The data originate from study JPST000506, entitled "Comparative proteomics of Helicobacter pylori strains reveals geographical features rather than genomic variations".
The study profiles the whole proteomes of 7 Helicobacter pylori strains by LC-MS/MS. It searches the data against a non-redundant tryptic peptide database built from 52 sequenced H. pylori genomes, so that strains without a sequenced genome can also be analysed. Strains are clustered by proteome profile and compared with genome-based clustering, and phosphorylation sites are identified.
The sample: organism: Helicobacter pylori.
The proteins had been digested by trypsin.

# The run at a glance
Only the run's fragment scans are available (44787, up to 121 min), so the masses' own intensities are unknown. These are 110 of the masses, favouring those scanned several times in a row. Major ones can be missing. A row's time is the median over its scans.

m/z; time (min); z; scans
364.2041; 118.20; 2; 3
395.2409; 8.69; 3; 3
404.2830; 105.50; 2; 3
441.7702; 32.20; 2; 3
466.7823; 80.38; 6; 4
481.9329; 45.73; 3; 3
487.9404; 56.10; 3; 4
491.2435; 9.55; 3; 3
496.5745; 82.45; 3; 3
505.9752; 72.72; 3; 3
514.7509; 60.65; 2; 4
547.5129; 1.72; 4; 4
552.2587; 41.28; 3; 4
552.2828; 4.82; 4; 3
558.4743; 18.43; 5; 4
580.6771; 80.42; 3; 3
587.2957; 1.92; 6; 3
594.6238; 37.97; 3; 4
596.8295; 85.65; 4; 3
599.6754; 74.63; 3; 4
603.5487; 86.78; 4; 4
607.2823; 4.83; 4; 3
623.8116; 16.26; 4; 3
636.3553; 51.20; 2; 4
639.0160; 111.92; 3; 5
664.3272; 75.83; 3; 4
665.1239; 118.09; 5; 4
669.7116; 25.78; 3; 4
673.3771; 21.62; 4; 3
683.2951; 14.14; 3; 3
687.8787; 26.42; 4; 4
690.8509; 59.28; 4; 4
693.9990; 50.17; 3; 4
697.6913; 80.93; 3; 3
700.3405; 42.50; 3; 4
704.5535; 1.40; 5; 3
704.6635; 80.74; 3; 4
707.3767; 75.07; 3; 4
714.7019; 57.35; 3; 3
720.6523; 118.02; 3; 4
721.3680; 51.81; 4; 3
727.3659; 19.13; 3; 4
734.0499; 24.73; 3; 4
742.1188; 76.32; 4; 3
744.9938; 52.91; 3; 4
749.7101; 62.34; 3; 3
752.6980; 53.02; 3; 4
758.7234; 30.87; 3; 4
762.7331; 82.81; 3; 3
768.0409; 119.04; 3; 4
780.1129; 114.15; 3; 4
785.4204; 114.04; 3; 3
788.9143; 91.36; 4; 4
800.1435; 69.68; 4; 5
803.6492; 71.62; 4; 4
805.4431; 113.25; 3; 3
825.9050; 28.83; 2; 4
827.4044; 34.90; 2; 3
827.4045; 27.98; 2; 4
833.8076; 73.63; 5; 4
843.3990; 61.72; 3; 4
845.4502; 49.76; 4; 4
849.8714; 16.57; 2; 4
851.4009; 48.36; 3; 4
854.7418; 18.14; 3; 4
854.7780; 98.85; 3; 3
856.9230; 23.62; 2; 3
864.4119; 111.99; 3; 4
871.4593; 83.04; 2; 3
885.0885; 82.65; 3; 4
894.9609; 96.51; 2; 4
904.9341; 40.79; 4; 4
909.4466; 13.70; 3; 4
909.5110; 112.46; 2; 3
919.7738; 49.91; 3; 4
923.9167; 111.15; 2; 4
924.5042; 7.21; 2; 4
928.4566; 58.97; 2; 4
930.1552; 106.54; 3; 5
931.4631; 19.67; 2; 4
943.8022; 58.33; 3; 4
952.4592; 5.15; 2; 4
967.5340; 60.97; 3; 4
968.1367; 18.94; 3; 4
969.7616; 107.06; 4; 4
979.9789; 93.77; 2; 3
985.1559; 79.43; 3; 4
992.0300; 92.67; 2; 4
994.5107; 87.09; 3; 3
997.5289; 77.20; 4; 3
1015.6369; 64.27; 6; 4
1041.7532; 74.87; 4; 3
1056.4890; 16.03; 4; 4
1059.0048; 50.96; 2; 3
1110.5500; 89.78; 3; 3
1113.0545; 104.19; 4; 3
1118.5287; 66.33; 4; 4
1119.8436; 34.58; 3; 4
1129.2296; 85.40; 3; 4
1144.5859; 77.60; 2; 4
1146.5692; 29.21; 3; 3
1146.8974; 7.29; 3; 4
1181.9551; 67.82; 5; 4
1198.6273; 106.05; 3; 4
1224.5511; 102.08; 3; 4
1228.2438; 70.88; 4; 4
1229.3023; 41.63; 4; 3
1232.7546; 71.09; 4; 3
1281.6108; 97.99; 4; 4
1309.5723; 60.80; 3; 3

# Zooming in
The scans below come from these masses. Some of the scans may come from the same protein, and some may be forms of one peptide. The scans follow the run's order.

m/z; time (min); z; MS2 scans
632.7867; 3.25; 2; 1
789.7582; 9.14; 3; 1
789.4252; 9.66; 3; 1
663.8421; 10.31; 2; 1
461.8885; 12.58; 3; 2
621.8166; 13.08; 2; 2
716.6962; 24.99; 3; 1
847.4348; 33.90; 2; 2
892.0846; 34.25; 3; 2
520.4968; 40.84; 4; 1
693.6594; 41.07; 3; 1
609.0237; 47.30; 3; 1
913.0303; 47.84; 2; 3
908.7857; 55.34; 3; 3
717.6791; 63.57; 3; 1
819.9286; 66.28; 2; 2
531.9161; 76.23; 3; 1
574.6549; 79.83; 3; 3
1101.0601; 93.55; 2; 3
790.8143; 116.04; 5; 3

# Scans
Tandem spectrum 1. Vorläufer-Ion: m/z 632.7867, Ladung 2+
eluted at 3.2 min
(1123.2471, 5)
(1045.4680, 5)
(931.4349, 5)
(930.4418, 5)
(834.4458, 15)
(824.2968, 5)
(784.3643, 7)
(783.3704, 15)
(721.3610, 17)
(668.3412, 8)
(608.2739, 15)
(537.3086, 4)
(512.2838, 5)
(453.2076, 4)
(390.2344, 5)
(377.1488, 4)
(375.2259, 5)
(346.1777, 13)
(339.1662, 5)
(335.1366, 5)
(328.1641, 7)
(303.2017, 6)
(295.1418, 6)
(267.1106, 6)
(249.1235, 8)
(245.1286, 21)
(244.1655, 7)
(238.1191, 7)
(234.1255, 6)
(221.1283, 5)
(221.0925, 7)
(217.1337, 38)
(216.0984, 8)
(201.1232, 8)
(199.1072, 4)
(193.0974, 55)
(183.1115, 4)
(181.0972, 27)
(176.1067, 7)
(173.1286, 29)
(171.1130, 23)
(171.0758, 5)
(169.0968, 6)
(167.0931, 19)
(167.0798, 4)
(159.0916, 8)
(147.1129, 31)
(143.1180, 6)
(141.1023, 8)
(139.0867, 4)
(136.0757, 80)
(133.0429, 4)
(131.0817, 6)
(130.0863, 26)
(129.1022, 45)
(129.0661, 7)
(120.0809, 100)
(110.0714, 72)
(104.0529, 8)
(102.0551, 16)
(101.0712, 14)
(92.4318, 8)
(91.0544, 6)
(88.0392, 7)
Ion assignments:
m/z 147.1129: y1 +K
m/z 303.2017: y3 +GV
m/z 390.2344: y4 +S
m/z 537.3086: y5 +F
m/z 668.3412: y6 +M
m/z 783.3704: y7 +D
m/z 930.4418: y8 +F
m/z 221.0925: b2 +GY
m/z 335.1366: b3 +N
m/z 129.1022: y1-H2O
m/z 130.0863: y1-NH3
m/z 193.0974: a2
m/z 377.1488: internal-NFD
m/z 88.0392: Imm-D
m/z 104.0529: Imm-M
m/z 120.0809: Imm-F
m/z 136.0757: Imm-Y
Suggested sequence: GYNFDMFSGVK 99%

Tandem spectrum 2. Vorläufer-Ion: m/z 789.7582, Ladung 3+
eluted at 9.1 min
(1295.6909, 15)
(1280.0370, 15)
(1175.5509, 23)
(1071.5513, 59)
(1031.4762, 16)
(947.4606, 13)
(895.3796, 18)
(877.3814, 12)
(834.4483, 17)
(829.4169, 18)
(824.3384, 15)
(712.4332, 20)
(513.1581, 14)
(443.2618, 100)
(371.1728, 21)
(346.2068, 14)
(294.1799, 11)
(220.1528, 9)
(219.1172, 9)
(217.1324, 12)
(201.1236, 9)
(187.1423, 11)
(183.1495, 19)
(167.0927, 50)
Ion assignments:
m/z 346.2068: y3 +AQK
m/z 443.2618: y4 +P
m/z 712.4332: y7 +GLV
m/z 1295.6909: y13
m/z 829.4169: b8
m/z 1071.5513: b10 +IE
Suggested sequence: KGDVGC(+57.02)VIIEPIAGNMGLVPAQK at M+1 60%

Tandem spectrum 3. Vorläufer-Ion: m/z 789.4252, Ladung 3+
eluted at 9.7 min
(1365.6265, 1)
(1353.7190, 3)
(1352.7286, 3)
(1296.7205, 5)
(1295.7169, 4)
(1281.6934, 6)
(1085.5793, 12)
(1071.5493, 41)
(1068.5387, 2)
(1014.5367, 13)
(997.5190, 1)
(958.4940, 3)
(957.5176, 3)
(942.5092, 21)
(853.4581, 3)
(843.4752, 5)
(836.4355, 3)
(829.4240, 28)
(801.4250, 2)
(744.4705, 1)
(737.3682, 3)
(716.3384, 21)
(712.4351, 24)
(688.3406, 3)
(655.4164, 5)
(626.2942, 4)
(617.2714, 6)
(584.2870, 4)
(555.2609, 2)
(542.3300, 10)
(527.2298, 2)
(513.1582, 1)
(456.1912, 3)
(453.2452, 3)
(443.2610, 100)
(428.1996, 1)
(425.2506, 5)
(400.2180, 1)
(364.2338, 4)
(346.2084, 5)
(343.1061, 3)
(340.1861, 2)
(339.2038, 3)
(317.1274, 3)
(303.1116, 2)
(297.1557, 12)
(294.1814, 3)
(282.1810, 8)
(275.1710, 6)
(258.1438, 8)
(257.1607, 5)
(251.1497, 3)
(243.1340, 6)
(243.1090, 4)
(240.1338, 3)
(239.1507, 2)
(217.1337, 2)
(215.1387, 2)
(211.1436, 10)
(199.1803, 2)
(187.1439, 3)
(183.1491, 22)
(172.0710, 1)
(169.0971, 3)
Ion assignments:
m/z 275.1710: y2 +QK
m/z 346.2084: y3 +A
m/z 443.2610: y4 +P
m/z 542.3300: y5 +V
m/z 655.4164: y6 +L
m/z 712.4351: y7 +G
m/z 843.4752: y8 +M
m/z 957.5176: y9 +N
m/z 1014.5367: y10 +G
m/z 1085.5793: y11 +A
m/z 1295.7169: y13 +PI
m/z 400.2180: b4
m/z 617.2714: b6 +GC(+57.02)
m/z 716.3384: b7 +V
m/z 829.4240: b8 +I
m/z 942.5092: b9 +I
m/z 1071.5493: b10 +E
m/z 1281.6934: b12 +PI
m/z 1352.7286: b13 +A
m/z 257.1607: y2-H2O
m/z 258.1438: y2-NH3
m/z 425.2506: y4-H2O
m/z 997.5190: y10-NH3
m/z 169.0971: b2-NH3
m/z 688.3406: a7
m/z 801.4250: a8
m/z 172.0710: internal-GN
m/z 183.1491: internal-PI-CO
m/z 211.1436: internal-PI
m/z 215.1387: internal-IE-CO
m/z 243.1090: internal-AGN
m/z 243.1340: internal-IE
m/z 282.1810: internal-PIA
m/z 297.1557: internal-PAQ
m/z 303.1116: internal-GNM
m/z 317.1274: internal-VGC(+57.02)
m/z 339.2038: internal-PIAG
m/z 340.1861: internal-IEP
m/z 453.2452: internal-PIAGN
m/z 584.2870: internal-PIAGNM
m/z 1296.7205: y13+i
Suggested sequence: KGDVGC(+57.02)VIIEPIAGNMGLVPAQK 99%

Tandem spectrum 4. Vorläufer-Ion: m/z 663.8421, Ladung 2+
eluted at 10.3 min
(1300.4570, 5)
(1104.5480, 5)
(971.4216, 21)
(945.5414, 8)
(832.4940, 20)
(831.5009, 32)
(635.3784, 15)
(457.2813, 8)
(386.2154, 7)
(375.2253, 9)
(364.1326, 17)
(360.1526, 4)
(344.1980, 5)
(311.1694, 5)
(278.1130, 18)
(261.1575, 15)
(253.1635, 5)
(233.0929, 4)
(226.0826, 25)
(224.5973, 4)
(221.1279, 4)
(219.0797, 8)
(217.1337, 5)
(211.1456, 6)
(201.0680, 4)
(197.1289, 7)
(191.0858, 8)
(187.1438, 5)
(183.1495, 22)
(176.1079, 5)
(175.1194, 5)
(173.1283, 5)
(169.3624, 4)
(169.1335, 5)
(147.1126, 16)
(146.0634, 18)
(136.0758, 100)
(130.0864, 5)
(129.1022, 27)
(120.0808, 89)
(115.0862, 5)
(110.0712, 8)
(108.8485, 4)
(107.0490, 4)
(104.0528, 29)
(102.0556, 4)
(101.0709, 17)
Ion assignments:
m/z 147.1126: y1 +K
m/z 375.2253: y3 +ID
m/z 635.3784: y5 +FL
m/z 831.5009: y7 +PV
m/z 945.5414: y8 +N
m/z 219.0797: b2 +MS
m/z 129.1022: y1-H2O
m/z 130.0864: y1-NH3
m/z 201.0680: b2-H2O
m/z 364.1326: b3-H2O
m/z 191.0858: a2
m/z 169.1335: internal-PV-CO
m/z 197.1289: internal-PV
m/z 278.1130: internal-YN
m/z 311.1694: internal-NPV
m/z 344.1980: internal-PVF
m/z 457.2813: internal-PVFL
m/z 104.0528: Imm-M
m/z 120.0808: Imm-F
m/z 136.0758: Imm-Y
Suggested sequence: MSYNPVFLIDK 99%

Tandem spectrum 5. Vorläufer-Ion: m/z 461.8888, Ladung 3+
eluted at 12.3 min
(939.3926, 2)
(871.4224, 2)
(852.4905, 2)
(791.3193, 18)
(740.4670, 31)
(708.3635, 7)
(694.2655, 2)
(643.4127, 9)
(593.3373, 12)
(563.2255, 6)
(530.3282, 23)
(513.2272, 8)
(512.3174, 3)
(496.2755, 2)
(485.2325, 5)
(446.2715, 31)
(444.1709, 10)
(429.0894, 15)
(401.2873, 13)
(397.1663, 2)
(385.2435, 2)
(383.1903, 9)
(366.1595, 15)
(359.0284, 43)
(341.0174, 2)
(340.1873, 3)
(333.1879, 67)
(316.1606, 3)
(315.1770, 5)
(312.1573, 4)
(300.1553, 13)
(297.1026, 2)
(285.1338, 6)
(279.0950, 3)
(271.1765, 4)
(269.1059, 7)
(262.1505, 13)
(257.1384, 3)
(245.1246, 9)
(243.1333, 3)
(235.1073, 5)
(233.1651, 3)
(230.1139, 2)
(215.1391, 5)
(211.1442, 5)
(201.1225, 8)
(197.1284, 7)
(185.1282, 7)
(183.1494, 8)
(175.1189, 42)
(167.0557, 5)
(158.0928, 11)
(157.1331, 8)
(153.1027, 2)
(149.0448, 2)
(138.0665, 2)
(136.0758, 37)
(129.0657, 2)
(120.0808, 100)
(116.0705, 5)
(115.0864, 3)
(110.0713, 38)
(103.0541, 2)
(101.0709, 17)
Ion assignments:
m/z 175.1189: y1 +R
m/z 262.1505: y2 +S
m/z 333.1879: y3 +A
m/z 446.2715: y4 +L
m/z 593.3373: y5 +F
m/z 708.3635: y6 +D
m/z 871.4224: y7 +Y
m/z 366.1595: b3 +PMH
m/z 513.2272: b4 +F
m/z 791.3193: b6 +YD
m/z 158.0928: y1-NH3
m/z 245.1246: y2-NH3
m/z 315.1770: y3-H2O
m/z 316.1606: y3-NH3
m/z 485.2325: a4
m/z 157.1331: internal-LA-CO
m/z 185.1282: internal-LA
m/z 257.1384: internal-HF-CO
m/z 269.1059: internal-MH
m/z 279.0950: internal-YD
m/z 285.1338: internal-HF
m/z 563.2255: internal-HFYD
m/z 110.0713: Imm-H
m/z 120.0808: Imm-F
m/z 136.0758: Imm-Y
Suggested sequence: PMHFYDFLASR 99%

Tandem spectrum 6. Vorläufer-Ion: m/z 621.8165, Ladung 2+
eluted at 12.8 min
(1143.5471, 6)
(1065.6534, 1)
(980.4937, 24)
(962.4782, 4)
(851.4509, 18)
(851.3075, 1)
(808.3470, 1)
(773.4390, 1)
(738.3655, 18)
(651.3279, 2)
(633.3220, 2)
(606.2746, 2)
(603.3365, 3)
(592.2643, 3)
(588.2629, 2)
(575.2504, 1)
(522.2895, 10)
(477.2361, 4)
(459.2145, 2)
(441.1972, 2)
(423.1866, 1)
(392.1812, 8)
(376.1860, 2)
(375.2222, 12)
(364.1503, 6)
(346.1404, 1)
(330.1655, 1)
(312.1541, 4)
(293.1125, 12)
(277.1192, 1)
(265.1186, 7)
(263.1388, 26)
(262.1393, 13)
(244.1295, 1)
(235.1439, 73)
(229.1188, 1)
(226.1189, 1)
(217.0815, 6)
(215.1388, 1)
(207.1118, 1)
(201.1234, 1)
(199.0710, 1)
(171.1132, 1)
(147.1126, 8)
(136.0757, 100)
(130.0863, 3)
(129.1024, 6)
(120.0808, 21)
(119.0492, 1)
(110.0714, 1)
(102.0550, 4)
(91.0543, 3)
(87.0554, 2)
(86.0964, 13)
Ion assignments:
m/z 147.1126: y1 +K
m/z 262.1393: y2 +D
m/z 375.2222: y3 +L
m/z 522.2895: y4 +F
m/z 651.3279: y5 +E
m/z 738.3655: y6 +S
m/z 851.4509: y7 +L
m/z 980.4937: y8 +E
m/z 1143.5471: y9 +Y
m/z 263.1388: b2 +VY
m/z 392.1812: b3 +E
m/z 129.1024: y1-H2O
m/z 130.0863: y1-NH3
m/z 244.1295: y2-H2O
m/z 633.3220: y5-H2O
m/z 962.4782: y8-H2O
m/z 235.1439: a2
m/z 199.0710: internal-SE-H2O
m/z 201.1234: internal-LS
m/z 217.0815: internal-SE
m/z 229.1188: internal-LD
m/z 265.1186: internal-YE-CO
m/z 277.1192: internal-EF
m/z 293.1125: internal-YE
m/z 312.1541: internal-ELS-H2O
m/z 330.1655: internal-ELS
m/z 346.1404: internal-SEF-H2O
m/z 364.1503: internal-SEF
m/z 376.1860: internal-FLD
m/z 477.2361: internal-LSEF
m/z 86.0964: Imm-L/I
m/z 102.0550: Imm-E
m/z 120.0808: Imm-F
m/z 136.0757: Imm-Y
Suggested sequence: VYELSEFLDK 99%

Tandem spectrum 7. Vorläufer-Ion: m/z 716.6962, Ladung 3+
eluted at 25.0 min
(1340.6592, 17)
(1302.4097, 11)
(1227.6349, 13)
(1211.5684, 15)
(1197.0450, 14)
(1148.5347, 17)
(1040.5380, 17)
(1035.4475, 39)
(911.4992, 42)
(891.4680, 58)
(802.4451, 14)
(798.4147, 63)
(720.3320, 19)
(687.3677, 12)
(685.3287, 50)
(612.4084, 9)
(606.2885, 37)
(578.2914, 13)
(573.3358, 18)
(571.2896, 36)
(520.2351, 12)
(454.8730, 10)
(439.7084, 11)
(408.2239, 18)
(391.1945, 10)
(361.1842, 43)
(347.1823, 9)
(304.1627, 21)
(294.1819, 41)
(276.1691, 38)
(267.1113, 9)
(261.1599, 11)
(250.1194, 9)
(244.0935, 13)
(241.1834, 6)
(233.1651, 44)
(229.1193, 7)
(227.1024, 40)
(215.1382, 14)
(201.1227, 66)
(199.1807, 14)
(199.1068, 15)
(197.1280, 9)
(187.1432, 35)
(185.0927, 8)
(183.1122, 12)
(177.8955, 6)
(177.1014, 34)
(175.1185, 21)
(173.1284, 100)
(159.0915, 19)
Ion assignments:
m/z 294.1819: y2 +FK
m/z 408.2239: y3 +N
m/z 571.2896: y4 +Y
m/z 685.3287: y5 +N
m/z 798.4147: y6 +I
m/z 911.4992: y7 +I
m/z 1040.5380: y8 +E
m/z 1340.6592: y10 +NW
m/z 201.1227: b2 +VT
m/z 276.1691: y2-H2O
m/z 391.1945: y3-NH3
m/z 183.1122: b2-H2O
m/z 173.1284: a2
m/z 199.1068: internal-TP
m/z 227.1024: internal-PE
m/z 606.2885: internal-PELEH
m/z 720.3320: internal-PELEHN
m/z 159.0915: Imm-W
Suggested sequence: VTPELEHNWEIINYNFK at M+2 99%

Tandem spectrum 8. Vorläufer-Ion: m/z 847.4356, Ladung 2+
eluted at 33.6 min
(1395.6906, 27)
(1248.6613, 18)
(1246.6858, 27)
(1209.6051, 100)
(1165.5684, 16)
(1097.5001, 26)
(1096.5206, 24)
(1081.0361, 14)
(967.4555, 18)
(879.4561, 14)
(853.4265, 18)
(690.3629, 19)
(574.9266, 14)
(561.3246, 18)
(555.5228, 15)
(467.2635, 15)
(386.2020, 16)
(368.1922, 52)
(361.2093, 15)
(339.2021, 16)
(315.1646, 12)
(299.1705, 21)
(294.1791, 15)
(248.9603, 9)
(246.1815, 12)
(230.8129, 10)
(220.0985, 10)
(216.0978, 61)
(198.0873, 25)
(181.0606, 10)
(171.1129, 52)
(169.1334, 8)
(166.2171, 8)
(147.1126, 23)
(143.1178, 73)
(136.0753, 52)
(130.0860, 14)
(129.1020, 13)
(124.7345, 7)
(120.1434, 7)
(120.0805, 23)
Ion assignments:
m/z 147.1126: y1 +K
m/z 246.1815: y2 +V
m/z 361.2093: y3 +D
m/z 561.3246: y5 +SL
m/z 690.3629: y6 +E
m/z 853.4265: y7 +Y
m/z 967.4555: y8 +N
m/z 1096.5206: y9 +E
m/z 1209.6051: y10 +L
m/z 1395.6906: y12 +SV
m/z 171.1129: b2 +GI
m/z 299.1705: b3 +Q
m/z 386.2020: b4 +S
m/z 129.1020: y1-H2O
m/z 130.0860: y1-NH3
m/z 368.1922: b4-H2O
m/z 467.2635: b5-H2O
m/z 143.1178: a2
m/z 198.0873: internal-QS-H2O
m/z 216.0978: internal-QS
m/z 315.1646: internal-QSV
m/z 136.0753: Imm-Y
Suggested sequence: GIQSVLENYESLDVK 99%

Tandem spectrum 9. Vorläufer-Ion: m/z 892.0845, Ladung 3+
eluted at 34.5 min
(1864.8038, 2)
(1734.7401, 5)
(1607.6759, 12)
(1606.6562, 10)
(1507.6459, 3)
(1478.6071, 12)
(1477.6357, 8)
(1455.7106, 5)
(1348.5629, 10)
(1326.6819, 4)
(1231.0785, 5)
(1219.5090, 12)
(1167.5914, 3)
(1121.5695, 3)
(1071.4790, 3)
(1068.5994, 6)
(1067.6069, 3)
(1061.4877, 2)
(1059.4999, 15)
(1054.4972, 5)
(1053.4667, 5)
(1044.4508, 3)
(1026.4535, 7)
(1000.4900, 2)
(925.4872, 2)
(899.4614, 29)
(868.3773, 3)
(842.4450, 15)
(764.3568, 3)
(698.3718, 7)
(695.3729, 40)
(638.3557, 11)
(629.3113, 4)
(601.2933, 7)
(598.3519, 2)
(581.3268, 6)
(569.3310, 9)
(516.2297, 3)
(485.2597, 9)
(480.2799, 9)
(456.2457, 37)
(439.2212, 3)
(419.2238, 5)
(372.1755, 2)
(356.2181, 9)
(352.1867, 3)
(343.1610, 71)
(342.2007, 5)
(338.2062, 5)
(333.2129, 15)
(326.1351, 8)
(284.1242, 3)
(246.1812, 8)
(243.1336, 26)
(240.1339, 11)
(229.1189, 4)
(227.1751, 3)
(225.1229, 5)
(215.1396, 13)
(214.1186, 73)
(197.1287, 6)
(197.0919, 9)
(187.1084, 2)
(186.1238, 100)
Ion assignments:
m/z 246.1812: y2 +VK
m/z 333.2129: y3 +S
m/z 480.2799: y4 +F
m/z 581.3268: y5 +T
m/z 638.3557: y6 +G
m/z 695.3729: y7 +G
m/z 842.4450: y8 +F
m/z 899.4614: y9 +G
m/z 1059.4999: y10 +C(+57.02)
m/z 1219.5090: y11 +C(+57.02)
m/z 1348.5629: y12 +E
m/z 1477.6357: y13 +E
m/z 1606.6562: y14 +E
m/z 1734.7401: y15 +K
m/z 1053.4667: y18^2 +ELE
m/z 1231.0785: y21^2 +ELI
m/z 214.1186: b2 +NV
m/z 343.1610: b3 +E
m/z 456.2457: b4 +L
m/z 569.3310: b5 +I
m/z 698.3718: b6 +E
m/z 1068.5994: b9 +LEK
m/z 1326.6819: b11 +EE
m/z 1455.7106: b12 +E
m/z 1044.4508: y18-H2O^2
m/z 197.0919: b2-NH3
m/z 326.1351: b3-NH3
m/z 439.2212: b4-NH3
m/z 186.1238: a2
m/z 187.1084: internal-SV
m/z 215.1396: internal-EL-CO
m/z 225.1229: internal-EL-H2O
m/z 227.1751: internal-LI
m/z 229.1189: internal-VE
m/z 243.1336: internal-EL
m/z 338.2062: internal-ELI-H2O
m/z 342.2007: internal-VEL
m/z 356.2181: internal-ELI
m/z 372.1755: internal-ELE
m/z 485.2597: internal-ELIE
m/z 516.2297: internal-EKEE
Suggested sequence: NVELIELEKEEEC(+57.02)C(+57.02)GFGGTFSVK 99%

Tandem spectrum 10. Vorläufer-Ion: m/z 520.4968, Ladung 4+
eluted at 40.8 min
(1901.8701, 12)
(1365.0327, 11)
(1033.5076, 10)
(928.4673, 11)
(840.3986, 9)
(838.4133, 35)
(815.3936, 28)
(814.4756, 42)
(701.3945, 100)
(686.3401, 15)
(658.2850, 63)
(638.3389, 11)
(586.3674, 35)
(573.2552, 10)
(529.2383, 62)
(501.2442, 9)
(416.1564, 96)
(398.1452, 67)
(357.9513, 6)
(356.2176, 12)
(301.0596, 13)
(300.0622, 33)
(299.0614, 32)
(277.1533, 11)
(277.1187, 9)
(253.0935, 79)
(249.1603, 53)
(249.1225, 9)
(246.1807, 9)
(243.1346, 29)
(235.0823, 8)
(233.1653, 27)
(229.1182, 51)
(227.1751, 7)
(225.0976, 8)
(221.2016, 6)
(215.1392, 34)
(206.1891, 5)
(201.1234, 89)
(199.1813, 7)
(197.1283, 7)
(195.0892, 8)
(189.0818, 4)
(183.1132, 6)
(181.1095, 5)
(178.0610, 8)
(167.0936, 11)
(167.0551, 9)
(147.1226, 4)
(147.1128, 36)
Ion assignments:
m/z 147.1128: y1 +K
m/z 246.1807: y2 +V
m/z 638.3389: y5 +FNM
m/z 838.4133: y7 +AE
m/z 253.0935: b2 +HD
m/z 416.1564: b3 +Y
m/z 529.2383: b4 +L
m/z 658.2850: b5 +E
m/z 235.0823: b2-H2O
m/z 398.1452: b3-H2O
m/z 225.0976: a2
m/z 501.2442: a4
m/z 356.2176: internal-LEL
Suggested sequence: HDYLELFEGHAEFNMVK 99%

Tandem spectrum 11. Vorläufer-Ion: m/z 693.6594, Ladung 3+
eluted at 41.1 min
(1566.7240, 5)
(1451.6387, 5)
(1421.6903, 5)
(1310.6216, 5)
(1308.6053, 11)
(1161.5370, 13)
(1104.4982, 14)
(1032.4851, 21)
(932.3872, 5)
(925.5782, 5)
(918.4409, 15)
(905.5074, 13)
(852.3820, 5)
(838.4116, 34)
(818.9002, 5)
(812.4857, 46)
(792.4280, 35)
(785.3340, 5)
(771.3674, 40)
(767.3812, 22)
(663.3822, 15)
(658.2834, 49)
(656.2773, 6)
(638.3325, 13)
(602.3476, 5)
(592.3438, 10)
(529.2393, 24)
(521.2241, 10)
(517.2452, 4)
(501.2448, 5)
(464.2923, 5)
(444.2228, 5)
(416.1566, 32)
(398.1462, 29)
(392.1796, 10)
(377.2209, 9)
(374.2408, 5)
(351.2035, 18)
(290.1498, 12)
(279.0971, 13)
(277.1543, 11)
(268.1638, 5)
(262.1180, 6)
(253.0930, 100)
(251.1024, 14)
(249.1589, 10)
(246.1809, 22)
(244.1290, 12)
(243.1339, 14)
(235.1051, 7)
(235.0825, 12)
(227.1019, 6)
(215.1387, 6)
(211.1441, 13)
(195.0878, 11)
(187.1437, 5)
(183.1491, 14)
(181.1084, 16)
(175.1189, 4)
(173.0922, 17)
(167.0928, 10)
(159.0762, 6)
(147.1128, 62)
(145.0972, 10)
Same neutral mass as scan 10, at another charge and at about the same time. Shared peaks include scan 10's b2, b3, b4, b5, y1, y2, y5 and y7.
Ion assignments:
m/z 147.1128: y1 +K
m/z 246.1809: y2 +V
m/z 377.2209: y3 +M
m/z 638.3325: y5 +FN
m/z 767.3812: y6 +E
m/z 838.4116: y7 +A
m/z 1032.4851: y9 +GH
m/z 1161.5370: y10 +E
m/z 1308.6053: y11 +F
m/z 1421.6903: y12 +L
m/z 253.0930: b2 +HD
m/z 416.1566: b3 +Y
m/z 529.2393: b4 +L
m/z 658.2834: b5 +E
m/z 771.3674: b6 +L
m/z 918.4409: b7 +F
m/z 1104.4982: b9 +EG
m/z 235.0825: b2-H2O
m/z 398.1462: b3-H2O
m/z 501.2448: a4
m/z 167.0928: internal-GH-CO
m/z 195.0878: internal-GH
m/z 215.1387: internal-LE-CO
m/z 243.1339: internal-LE
m/z 249.1589: internal-YL-CO
m/z 251.1024: internal-DY-CO
m/z 262.1180: internal-FN
m/z 277.1543: internal-YL
m/z 279.0971: internal-DY
m/z 392.1796: internal-DYL
m/z 521.2241: internal-DYLE
Suggested sequence: HDYLELFEGHAEFNMVK 99%

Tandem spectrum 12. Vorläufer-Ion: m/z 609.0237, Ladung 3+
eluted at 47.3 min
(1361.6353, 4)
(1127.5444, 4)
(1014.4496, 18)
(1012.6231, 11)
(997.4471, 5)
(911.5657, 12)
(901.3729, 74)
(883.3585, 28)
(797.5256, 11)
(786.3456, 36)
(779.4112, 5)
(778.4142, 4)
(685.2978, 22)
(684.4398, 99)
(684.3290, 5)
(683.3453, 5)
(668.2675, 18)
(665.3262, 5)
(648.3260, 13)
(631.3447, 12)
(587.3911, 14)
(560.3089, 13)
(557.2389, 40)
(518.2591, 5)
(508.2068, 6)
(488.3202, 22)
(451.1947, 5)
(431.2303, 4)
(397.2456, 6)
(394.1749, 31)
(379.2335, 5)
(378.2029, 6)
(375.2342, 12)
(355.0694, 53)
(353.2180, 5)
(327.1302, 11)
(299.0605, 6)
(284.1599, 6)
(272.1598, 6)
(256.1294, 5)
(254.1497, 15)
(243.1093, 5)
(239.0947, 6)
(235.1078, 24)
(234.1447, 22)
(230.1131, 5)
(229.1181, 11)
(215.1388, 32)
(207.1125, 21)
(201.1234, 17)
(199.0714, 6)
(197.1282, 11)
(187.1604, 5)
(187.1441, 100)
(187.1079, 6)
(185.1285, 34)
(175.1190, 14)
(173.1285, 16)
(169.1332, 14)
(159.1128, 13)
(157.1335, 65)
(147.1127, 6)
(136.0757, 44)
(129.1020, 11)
Ion assignments:
m/z 175.1190: y1 +R
m/z 375.2342: y3 +SL
m/z 488.3202: y4 +L
m/z 587.3911: y5 +V
m/z 684.4398: y6 +P
m/z 797.5256: y7 +L
m/z 911.5657: y8 +N
m/z 1012.6231: y9 +T
m/z 185.1285: b2 +AI
m/z 272.1598: b3 +S
m/z 254.1497: b3-H2O
m/z 353.2180: b4-H2O
m/z 157.1335: a2
m/z 397.2456: internal-PVLS
Suggested sequence: AISVSINQTNLPVLSLR 99%

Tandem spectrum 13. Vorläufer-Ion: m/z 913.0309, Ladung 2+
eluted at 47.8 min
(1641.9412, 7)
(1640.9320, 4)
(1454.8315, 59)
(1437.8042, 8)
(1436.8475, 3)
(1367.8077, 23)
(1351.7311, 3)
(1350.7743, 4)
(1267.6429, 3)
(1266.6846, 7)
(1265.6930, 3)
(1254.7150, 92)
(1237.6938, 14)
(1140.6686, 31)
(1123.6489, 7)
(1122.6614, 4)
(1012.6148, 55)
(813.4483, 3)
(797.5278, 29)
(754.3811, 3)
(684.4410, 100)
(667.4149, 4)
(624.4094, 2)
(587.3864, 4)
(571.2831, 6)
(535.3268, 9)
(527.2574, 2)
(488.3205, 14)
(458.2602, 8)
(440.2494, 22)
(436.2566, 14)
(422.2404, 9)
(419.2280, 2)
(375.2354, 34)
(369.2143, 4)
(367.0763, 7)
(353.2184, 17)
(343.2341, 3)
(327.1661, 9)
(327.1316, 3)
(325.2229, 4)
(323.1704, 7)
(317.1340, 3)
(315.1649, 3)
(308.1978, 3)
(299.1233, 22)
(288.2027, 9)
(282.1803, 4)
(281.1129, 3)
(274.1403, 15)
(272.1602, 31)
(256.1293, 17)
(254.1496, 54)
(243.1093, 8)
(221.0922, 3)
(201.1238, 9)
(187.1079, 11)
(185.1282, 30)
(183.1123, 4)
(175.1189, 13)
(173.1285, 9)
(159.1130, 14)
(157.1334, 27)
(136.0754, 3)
Same neutral mass as scan 12, at another charge. Recurring here: scan 12's b3, y1, y3, y4, y5, y6, y7 and y9.
Ion assignments:
m/z 175.1189: y1 +R
m/z 288.2027: y2 +L
m/z 375.2354: y3 +S
m/z 488.3205: y4 +L
m/z 587.3864: y5 +V
m/z 684.4410: y6 +P
m/z 797.5278: y7 +L
m/z 1012.6148: y9 +TN
m/z 1140.6686: y10 +Q
m/z 1254.7150: y11 +N
m/z 1367.8077: y12 +I
m/z 1454.8315: y13 +S
m/z 1640.9320: y15 +SV
m/z 185.1282: b2 +AI
m/z 272.1602: b3 +S
m/z 458.2602: b5 +VS
m/z 813.4483: b8 +INQ
m/z 667.4149: y6-NH3
m/z 1122.6614: y10-H2O
m/z 1123.6489: y10-NH3
m/z 1237.6938: y11-NH3
m/z 1350.7743: y12-NH3
m/z 1437.8042: y13-NH3
m/z 254.1496: b3-H2O
m/z 353.2184: b4-H2O
m/z 440.2494: b5-H2O
m/z 157.1334: a2
m/z 159.1130: internal-SV-CO
m/z 173.1285: internal-IS-CO
m/z 183.1123: internal-IS-H2O
m/z 187.1079: internal-SV
m/z 201.1238: internal-IS
m/z 243.1093: internal-NQ
m/z 256.1293: internal-SVS-H2O
m/z 274.1403: internal-SVS
m/z 315.1649: internal-SIN
m/z 1641.9412: y15+i
Suggested sequence: AISVSINQTNLPVLSLR 99%

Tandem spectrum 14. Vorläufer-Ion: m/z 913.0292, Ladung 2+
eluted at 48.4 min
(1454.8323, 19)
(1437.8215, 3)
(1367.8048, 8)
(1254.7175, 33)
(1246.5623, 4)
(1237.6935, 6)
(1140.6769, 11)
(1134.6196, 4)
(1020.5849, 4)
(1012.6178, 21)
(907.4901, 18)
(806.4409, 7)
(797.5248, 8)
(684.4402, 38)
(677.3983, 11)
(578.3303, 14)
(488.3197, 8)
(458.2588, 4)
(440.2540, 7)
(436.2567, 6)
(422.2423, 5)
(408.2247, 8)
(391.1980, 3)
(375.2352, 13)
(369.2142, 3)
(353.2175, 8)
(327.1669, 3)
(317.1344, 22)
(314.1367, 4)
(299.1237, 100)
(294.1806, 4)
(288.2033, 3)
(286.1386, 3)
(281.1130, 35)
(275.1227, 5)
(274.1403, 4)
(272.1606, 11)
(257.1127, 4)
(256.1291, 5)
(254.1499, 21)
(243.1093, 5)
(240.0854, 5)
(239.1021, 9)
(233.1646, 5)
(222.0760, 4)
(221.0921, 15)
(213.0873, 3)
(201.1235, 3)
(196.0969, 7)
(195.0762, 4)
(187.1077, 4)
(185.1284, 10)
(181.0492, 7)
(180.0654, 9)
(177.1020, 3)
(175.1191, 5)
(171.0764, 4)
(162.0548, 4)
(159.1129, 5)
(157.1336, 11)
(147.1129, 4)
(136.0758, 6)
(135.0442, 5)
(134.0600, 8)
Same precursor as scan 13. Shared peaks include scan 13's y4, y6, y7, y9, y10, y11, y12 and y13.
Ion assignments:
m/z 175.1191: y1 +R
m/z 288.2033: y2 +L
m/z 375.2352: y3 +S
m/z 488.3197: y4 +L
m/z 684.4402: y6 +PV
m/z 797.5248: y7 +L
m/z 1012.6178: y9 +TN
m/z 1140.6769: y10 +Q
m/z 1254.7175: y11 +N
m/z 1367.8048: y12 +I
m/z 1454.8323: y13 +S
m/z 185.1284: b2 +AI
m/z 272.1606: b3 +S
m/z 458.2588: b5 +VS
m/z 1237.6935: y11-NH3
m/z 254.1499: b3-H2O
m/z 353.2175: b4-H2O
m/z 440.2540: b5-H2O
m/z 157.1336: a2
m/z 256.1291: internal-SVS-H2O
m/z 274.1403: internal-SVS
Suggested sequence: AISVSINQTNLPVLSLR 99%

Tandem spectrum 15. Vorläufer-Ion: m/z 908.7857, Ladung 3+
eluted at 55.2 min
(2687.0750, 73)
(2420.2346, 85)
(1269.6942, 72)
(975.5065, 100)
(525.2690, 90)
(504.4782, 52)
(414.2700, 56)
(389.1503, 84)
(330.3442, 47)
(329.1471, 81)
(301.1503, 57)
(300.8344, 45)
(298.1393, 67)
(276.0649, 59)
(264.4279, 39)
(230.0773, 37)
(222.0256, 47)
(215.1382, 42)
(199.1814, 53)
Ion assignments:
m/z 414.2700: y4
m/z 276.0649: b2 +DC(+57.02)
m/z 389.1503: b3 +L
Suggested sequence: DC(+57.02)LVIQTTYENQKPFYFYPIGK 60%

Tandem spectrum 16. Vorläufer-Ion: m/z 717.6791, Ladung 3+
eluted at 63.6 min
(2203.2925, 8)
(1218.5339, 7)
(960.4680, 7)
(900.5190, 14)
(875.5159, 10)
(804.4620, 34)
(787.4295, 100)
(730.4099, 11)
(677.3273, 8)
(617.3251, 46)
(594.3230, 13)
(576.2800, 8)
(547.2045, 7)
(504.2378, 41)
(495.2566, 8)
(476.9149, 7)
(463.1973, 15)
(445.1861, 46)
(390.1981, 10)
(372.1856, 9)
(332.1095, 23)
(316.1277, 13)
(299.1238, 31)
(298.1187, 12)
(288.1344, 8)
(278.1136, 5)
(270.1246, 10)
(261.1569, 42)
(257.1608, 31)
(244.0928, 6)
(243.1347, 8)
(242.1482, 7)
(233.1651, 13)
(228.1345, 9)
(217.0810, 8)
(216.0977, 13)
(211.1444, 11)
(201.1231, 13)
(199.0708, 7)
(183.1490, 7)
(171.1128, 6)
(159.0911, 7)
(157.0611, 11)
Ion assignments:
m/z 261.1569: y2 +NK
m/z 390.1981: y3 +E
m/z 504.2378: y4 +N
m/z 617.3251: y5 +I
m/z 730.4099: y6 +L
m/z 787.4295: y7 +G
m/z 900.5190: y8 +I
m/z 316.1277: b2 +EW
m/z 463.1973: b3 +F
m/z 576.2800: b4 +L
m/z 372.1856: y3-H2O
m/z 298.1187: b2-H2O
m/z 445.1861: b3-H2O
m/z 288.1344: a2
m/z 171.1128: internal-IG
m/z 199.0708: internal-ES-H2O
m/z 216.0977: internal-SQ
m/z 217.0810: internal-ES
m/z 228.1345: internal-IN
m/z 243.1347: internal-LE
m/z 244.0928: internal-NE
m/z 332.1095: internal-TDD
m/z 159.0911: Imm-W
Suggested sequence: EWFLESQTDDIGLINENK 60% / EWFLESQTDDLGLINENK 40%
I/L variants: identical fragment masses.

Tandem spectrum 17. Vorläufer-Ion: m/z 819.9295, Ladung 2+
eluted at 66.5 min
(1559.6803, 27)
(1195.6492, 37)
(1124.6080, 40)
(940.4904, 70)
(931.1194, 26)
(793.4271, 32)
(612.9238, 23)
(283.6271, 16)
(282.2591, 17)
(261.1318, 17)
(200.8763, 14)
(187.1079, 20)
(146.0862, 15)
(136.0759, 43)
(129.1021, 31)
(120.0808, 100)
Ion assignments:
m/z 793.4271: y7
m/z 940.4904: y8 +F
m/z 1124.6080: y10 +AL
m/z 1195.6492: y11 +A
m/z 129.1021: y1-H2O
m/z 187.1079: internal-VS
m/z 120.0808: Imm-F
Suggested sequence: ADVSAAALFNFGTNLK 90%

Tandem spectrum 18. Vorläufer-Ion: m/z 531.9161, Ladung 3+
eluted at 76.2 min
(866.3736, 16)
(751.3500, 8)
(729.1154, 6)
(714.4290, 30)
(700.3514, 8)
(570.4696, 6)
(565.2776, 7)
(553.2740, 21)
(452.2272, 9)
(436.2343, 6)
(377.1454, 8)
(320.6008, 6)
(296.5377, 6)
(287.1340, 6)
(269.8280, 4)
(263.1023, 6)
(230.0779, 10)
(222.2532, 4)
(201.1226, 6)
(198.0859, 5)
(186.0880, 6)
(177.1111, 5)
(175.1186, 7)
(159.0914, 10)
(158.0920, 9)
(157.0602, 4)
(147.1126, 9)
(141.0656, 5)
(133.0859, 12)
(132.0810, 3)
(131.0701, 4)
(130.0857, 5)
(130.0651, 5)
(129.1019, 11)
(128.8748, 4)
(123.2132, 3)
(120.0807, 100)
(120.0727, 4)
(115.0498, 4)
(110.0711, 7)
Ion assignments:
m/z 175.1186: y1 +R
m/z 452.2272: y3 +YN
m/z 553.2740: y4 +T
m/z 700.3514: y5 +F
m/z 230.0779: b2 +DN
m/z 377.1454: b3 +F
m/z 158.0920: y1-NH3
m/z 263.1023: internal-FD
m/z 120.0807: Imm-F
Suggested sequence: DNFVGVFDFTYNR 99%
Further peaks fit a co-eluting peptide: ANTIILVDWENFR (3+), giving b2 186.0880, b3 287.1340, y3 436.2343, y4 565.2776, y5 751.3500

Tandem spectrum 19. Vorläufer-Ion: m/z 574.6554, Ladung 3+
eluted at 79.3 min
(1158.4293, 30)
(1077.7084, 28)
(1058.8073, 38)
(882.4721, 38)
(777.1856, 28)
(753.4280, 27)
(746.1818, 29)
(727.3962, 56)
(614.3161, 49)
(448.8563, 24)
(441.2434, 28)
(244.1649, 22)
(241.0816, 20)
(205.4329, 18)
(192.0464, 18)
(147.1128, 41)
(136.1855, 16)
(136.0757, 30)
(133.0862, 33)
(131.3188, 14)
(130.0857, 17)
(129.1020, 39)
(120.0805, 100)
Ion assignments:
m/z 147.1128: y1 +K
m/z 753.4280: y6
m/z 882.4721: y7 +E
m/z 614.3161: b5
m/z 727.3962: b6 +I
m/z 129.1020: y1-H2O
m/z 130.0857: y1-NH3
m/z 120.0805: Imm-F
Suggested sequence: NKEELILEQLAFFK 90%

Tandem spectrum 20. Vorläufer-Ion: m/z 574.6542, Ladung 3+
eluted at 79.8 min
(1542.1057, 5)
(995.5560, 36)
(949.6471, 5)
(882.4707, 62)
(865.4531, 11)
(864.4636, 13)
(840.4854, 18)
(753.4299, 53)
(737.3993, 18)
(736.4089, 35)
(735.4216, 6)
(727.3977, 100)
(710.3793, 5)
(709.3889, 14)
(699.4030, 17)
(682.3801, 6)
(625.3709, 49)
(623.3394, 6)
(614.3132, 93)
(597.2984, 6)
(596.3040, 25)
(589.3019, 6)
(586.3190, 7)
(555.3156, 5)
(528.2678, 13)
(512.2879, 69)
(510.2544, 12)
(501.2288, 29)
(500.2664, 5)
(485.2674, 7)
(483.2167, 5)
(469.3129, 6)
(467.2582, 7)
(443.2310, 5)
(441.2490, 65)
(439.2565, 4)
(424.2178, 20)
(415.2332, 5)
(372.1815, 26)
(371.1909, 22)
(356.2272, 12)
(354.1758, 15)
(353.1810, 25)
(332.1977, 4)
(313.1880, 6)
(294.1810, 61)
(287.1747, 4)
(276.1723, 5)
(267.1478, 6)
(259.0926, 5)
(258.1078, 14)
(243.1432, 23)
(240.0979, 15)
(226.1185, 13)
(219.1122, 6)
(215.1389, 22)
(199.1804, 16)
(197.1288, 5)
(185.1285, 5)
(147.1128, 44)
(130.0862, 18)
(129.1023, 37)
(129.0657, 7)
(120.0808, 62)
The same precursor as scan 19. Recurring here: that scan's b5, b6, y1, y6 and y7.
Ion assignments:
m/z 147.1128: y1 +K
m/z 294.1810: y2 +F
m/z 441.2490: y3 +F
m/z 512.2879: y4 +A
m/z 625.3709: y5 +L
m/z 313.1880: y5^2
m/z 753.4299: y6 +Q
m/z 882.4707: y7 +E
m/z 995.5560: y8 +L
m/z 243.1432: b2 +NK
m/z 501.2288: b4 +EE
m/z 614.3132: b5 +L
m/z 727.3977: b6 +I
m/z 840.4854: b7 +L
m/z 485.2674: b8^2 +E
m/z 129.1023: y1-H2O
m/z 130.0862: y1-NH3
m/z 276.1723: y2-H2O
m/z 424.2178: y3-NH3
m/z 736.4089: y6-NH3
m/z 864.4636: y7-H2O
m/z 865.4531: y7-NH3
m/z 226.1185: b2-NH3
m/z 354.1758: b3-H2O
m/z 483.2167: b4-H2O
m/z 596.3040: b5-H2O
m/z 709.3889: b6-H2O
m/z 586.3190: a5
m/z 699.4030: a6
m/z 185.1285: internal-LA
m/z 219.1122: internal-AF
m/z 240.0979: internal-EQ-H2O
m/z 258.1078: internal-EQ
m/z 259.0926: internal-EE
m/z 332.1977: internal-LAF
m/z 353.1810: internal-LEQ-H2O
m/z 371.1909: internal-LEQ
m/z 120.0808: Imm-F
Suggested sequence: NKEELILEQLAFFK 99%

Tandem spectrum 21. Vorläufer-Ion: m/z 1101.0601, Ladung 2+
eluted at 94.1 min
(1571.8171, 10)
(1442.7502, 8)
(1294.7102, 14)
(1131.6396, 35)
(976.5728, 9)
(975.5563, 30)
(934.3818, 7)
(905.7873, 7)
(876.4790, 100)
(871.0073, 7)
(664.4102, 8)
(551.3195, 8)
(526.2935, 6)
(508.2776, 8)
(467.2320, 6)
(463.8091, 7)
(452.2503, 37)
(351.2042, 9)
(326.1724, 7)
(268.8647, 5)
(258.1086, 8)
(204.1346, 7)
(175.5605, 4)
Ion assignments:
m/z 204.1346: y2 +GK
m/z 351.2042: y3 +F
m/z 452.2503: y4 +T
m/z 551.3195: y5 +V
m/z 664.4102: y6 +L
m/z 876.4790: y8 +PD
m/z 975.5563: y9 +V
m/z 1131.6396: y11 +GV
m/z 1294.7102: y12 +Y
m/z 258.1086: internal-QE
m/z 326.1724: internal-PDL
m/z 467.2320: internal-FYGV
Suggested sequence: ASLSGSQEFYGVVPDLVTFGK 90%

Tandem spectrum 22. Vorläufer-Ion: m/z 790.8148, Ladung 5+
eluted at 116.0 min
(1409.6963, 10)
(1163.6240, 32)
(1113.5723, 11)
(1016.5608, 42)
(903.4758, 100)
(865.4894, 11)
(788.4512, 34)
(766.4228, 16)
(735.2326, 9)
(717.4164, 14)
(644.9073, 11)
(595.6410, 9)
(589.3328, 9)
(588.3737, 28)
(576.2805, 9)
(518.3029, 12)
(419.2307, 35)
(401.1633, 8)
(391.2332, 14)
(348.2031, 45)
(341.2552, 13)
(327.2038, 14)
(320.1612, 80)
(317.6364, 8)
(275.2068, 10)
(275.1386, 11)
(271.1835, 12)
Ion assignments:
m/z 275.2068: y2 +KK
m/z 588.3737: y5 +EAL
m/z 717.4164: y6 +E
m/z 788.4512: y7 +A
m/z 903.4758: y8 +D
m/z 1016.5608: y9 +L
m/z 1163.6240: y10 +F
m/z 589.3328: b6
m/z 320.1612: internal-VGY
m/z 327.2038: internal-AVVG
m/z 348.2031: internal-PHI
m/z 401.1633: internal-AEEA
m/z 419.2307: internal-VVGY
Suggested sequence: VAVVGYVVPHIPTWEASTPEHFAGLEFLDAEEALKK 60%

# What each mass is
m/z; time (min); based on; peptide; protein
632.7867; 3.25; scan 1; GYNFDMFSGVK; 5'-nucleotidase C-terminal domain-containing protein (A0AAE7TRZ0)
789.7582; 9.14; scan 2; KGDVGC(+57.02)VIIEPIAGNMGLVPAQK at M+1 (uncertain); hemL, if the peptide is right
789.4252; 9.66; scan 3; KGDVGC(+57.02)VIIEPIAGNMGLVPAQK; hemL
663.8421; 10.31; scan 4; MSYNPVFLIDK; DUF2156 domain-containing protein (A0AB74KM29)
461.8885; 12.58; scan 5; PMHFYDFLASR; (Fe-S)-binding protein (A0AB37V004)
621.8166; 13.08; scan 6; VYELSEFLDK; (Fe-S)-binding protein (A0AB37V004)
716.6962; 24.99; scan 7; VTPELEHNWEIINYNFK at M+2; 5'-nucleotidase C-terminal domain-containing protein (A0AAE7TRZ0)
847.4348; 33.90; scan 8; GIQSVLENYESLDVK; DUF2156 domain-containing protein (A0AB74KM29)
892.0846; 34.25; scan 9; NVELIELEKEEEC(+57.02)C(+57.02)GFGGTFSVK; (Fe-S)-binding protein (A0AB37V004)
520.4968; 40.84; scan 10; HDYLELFEGHAEFNMVK; (Fe-S)-binding protein (A0AB37V004)
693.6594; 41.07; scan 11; HDYLELFEGHAEFNMVK; (Fe-S)-binding protein (A0AB37V004)
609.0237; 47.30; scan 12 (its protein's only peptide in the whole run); AISVSINQTNLPVLSLR; Lipoprotein (A0A7K1NZ10) (rests on one peptide)
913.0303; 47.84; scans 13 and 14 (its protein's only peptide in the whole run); AISVSINQTNLPVLSLR; Lipoprotein (A0A7K1NZ10) (rests on one peptide)
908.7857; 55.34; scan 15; DC(+57.02)LVIQTTYENQKPFYFYPIGK (uncertain); DUF2156 domain-containing protein (A0AB74KM29), if the peptide is right
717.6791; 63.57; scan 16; EWFLESQTDDIGLINENK (I or L uncertain); a variant or close relative of DUF2156 domain-containing protein (A0AB74KM29)
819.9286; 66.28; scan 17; ADVSAAALFNFGTNLK; a variant or close relative of 5'-nucleotidase C-terminal domain-containing protein (A0AAE7TRZ0)
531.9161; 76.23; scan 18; DNFVGVFDFTYNR; DUF2156 domain-containing protein (A0AB74KM29)
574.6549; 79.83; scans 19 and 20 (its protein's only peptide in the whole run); NKEELILEQLAFFK; Uncharacterized protein (A0A438ZKP8) (rests on one peptide)
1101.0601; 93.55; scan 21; ASLSGSQEFYGVVPDLVTFGK; hemL
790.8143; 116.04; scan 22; VAVVGYVVPHIPTWEASTPEHFAGLEFLDAEEALKK (uncertain); a variant or close relative of 5'-nucleotidase C-terminal domain-containing protein (A0AAE7TRZ0), if the peptide is right

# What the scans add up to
- Scans 1, 7 and 17: 3 peptides of 5'-nucleotidase C-terminal domain-containing protein (HG562_00500, A0AAE7TRZ0) or of its close relatives. Scan 22 may belong here too.
- Scans 3 and 21: 2 peptides of Glutamate-1-semialdehyde 2,1-aminomutase (hemL, Q9ZMD0). These scans cover residues 195-217 and 245-265 of its 430 residues. Scan 2 may belong here too.
- Scans 4, 8, 16 and 18: 4 peptides of DUF2156 domain-containing protein (EGM89_03175, A0AB74KM29) or of its close relatives. Scan 15 may belong here too.
- Scans 5, 6, 9, 10 and 11: 4 peptides of (Fe-S)-binding protein (EC547_03730, A0AB37V004). These scans cover residues 86-102, 108-117, 159-181 and 229-239 of its 242 residues.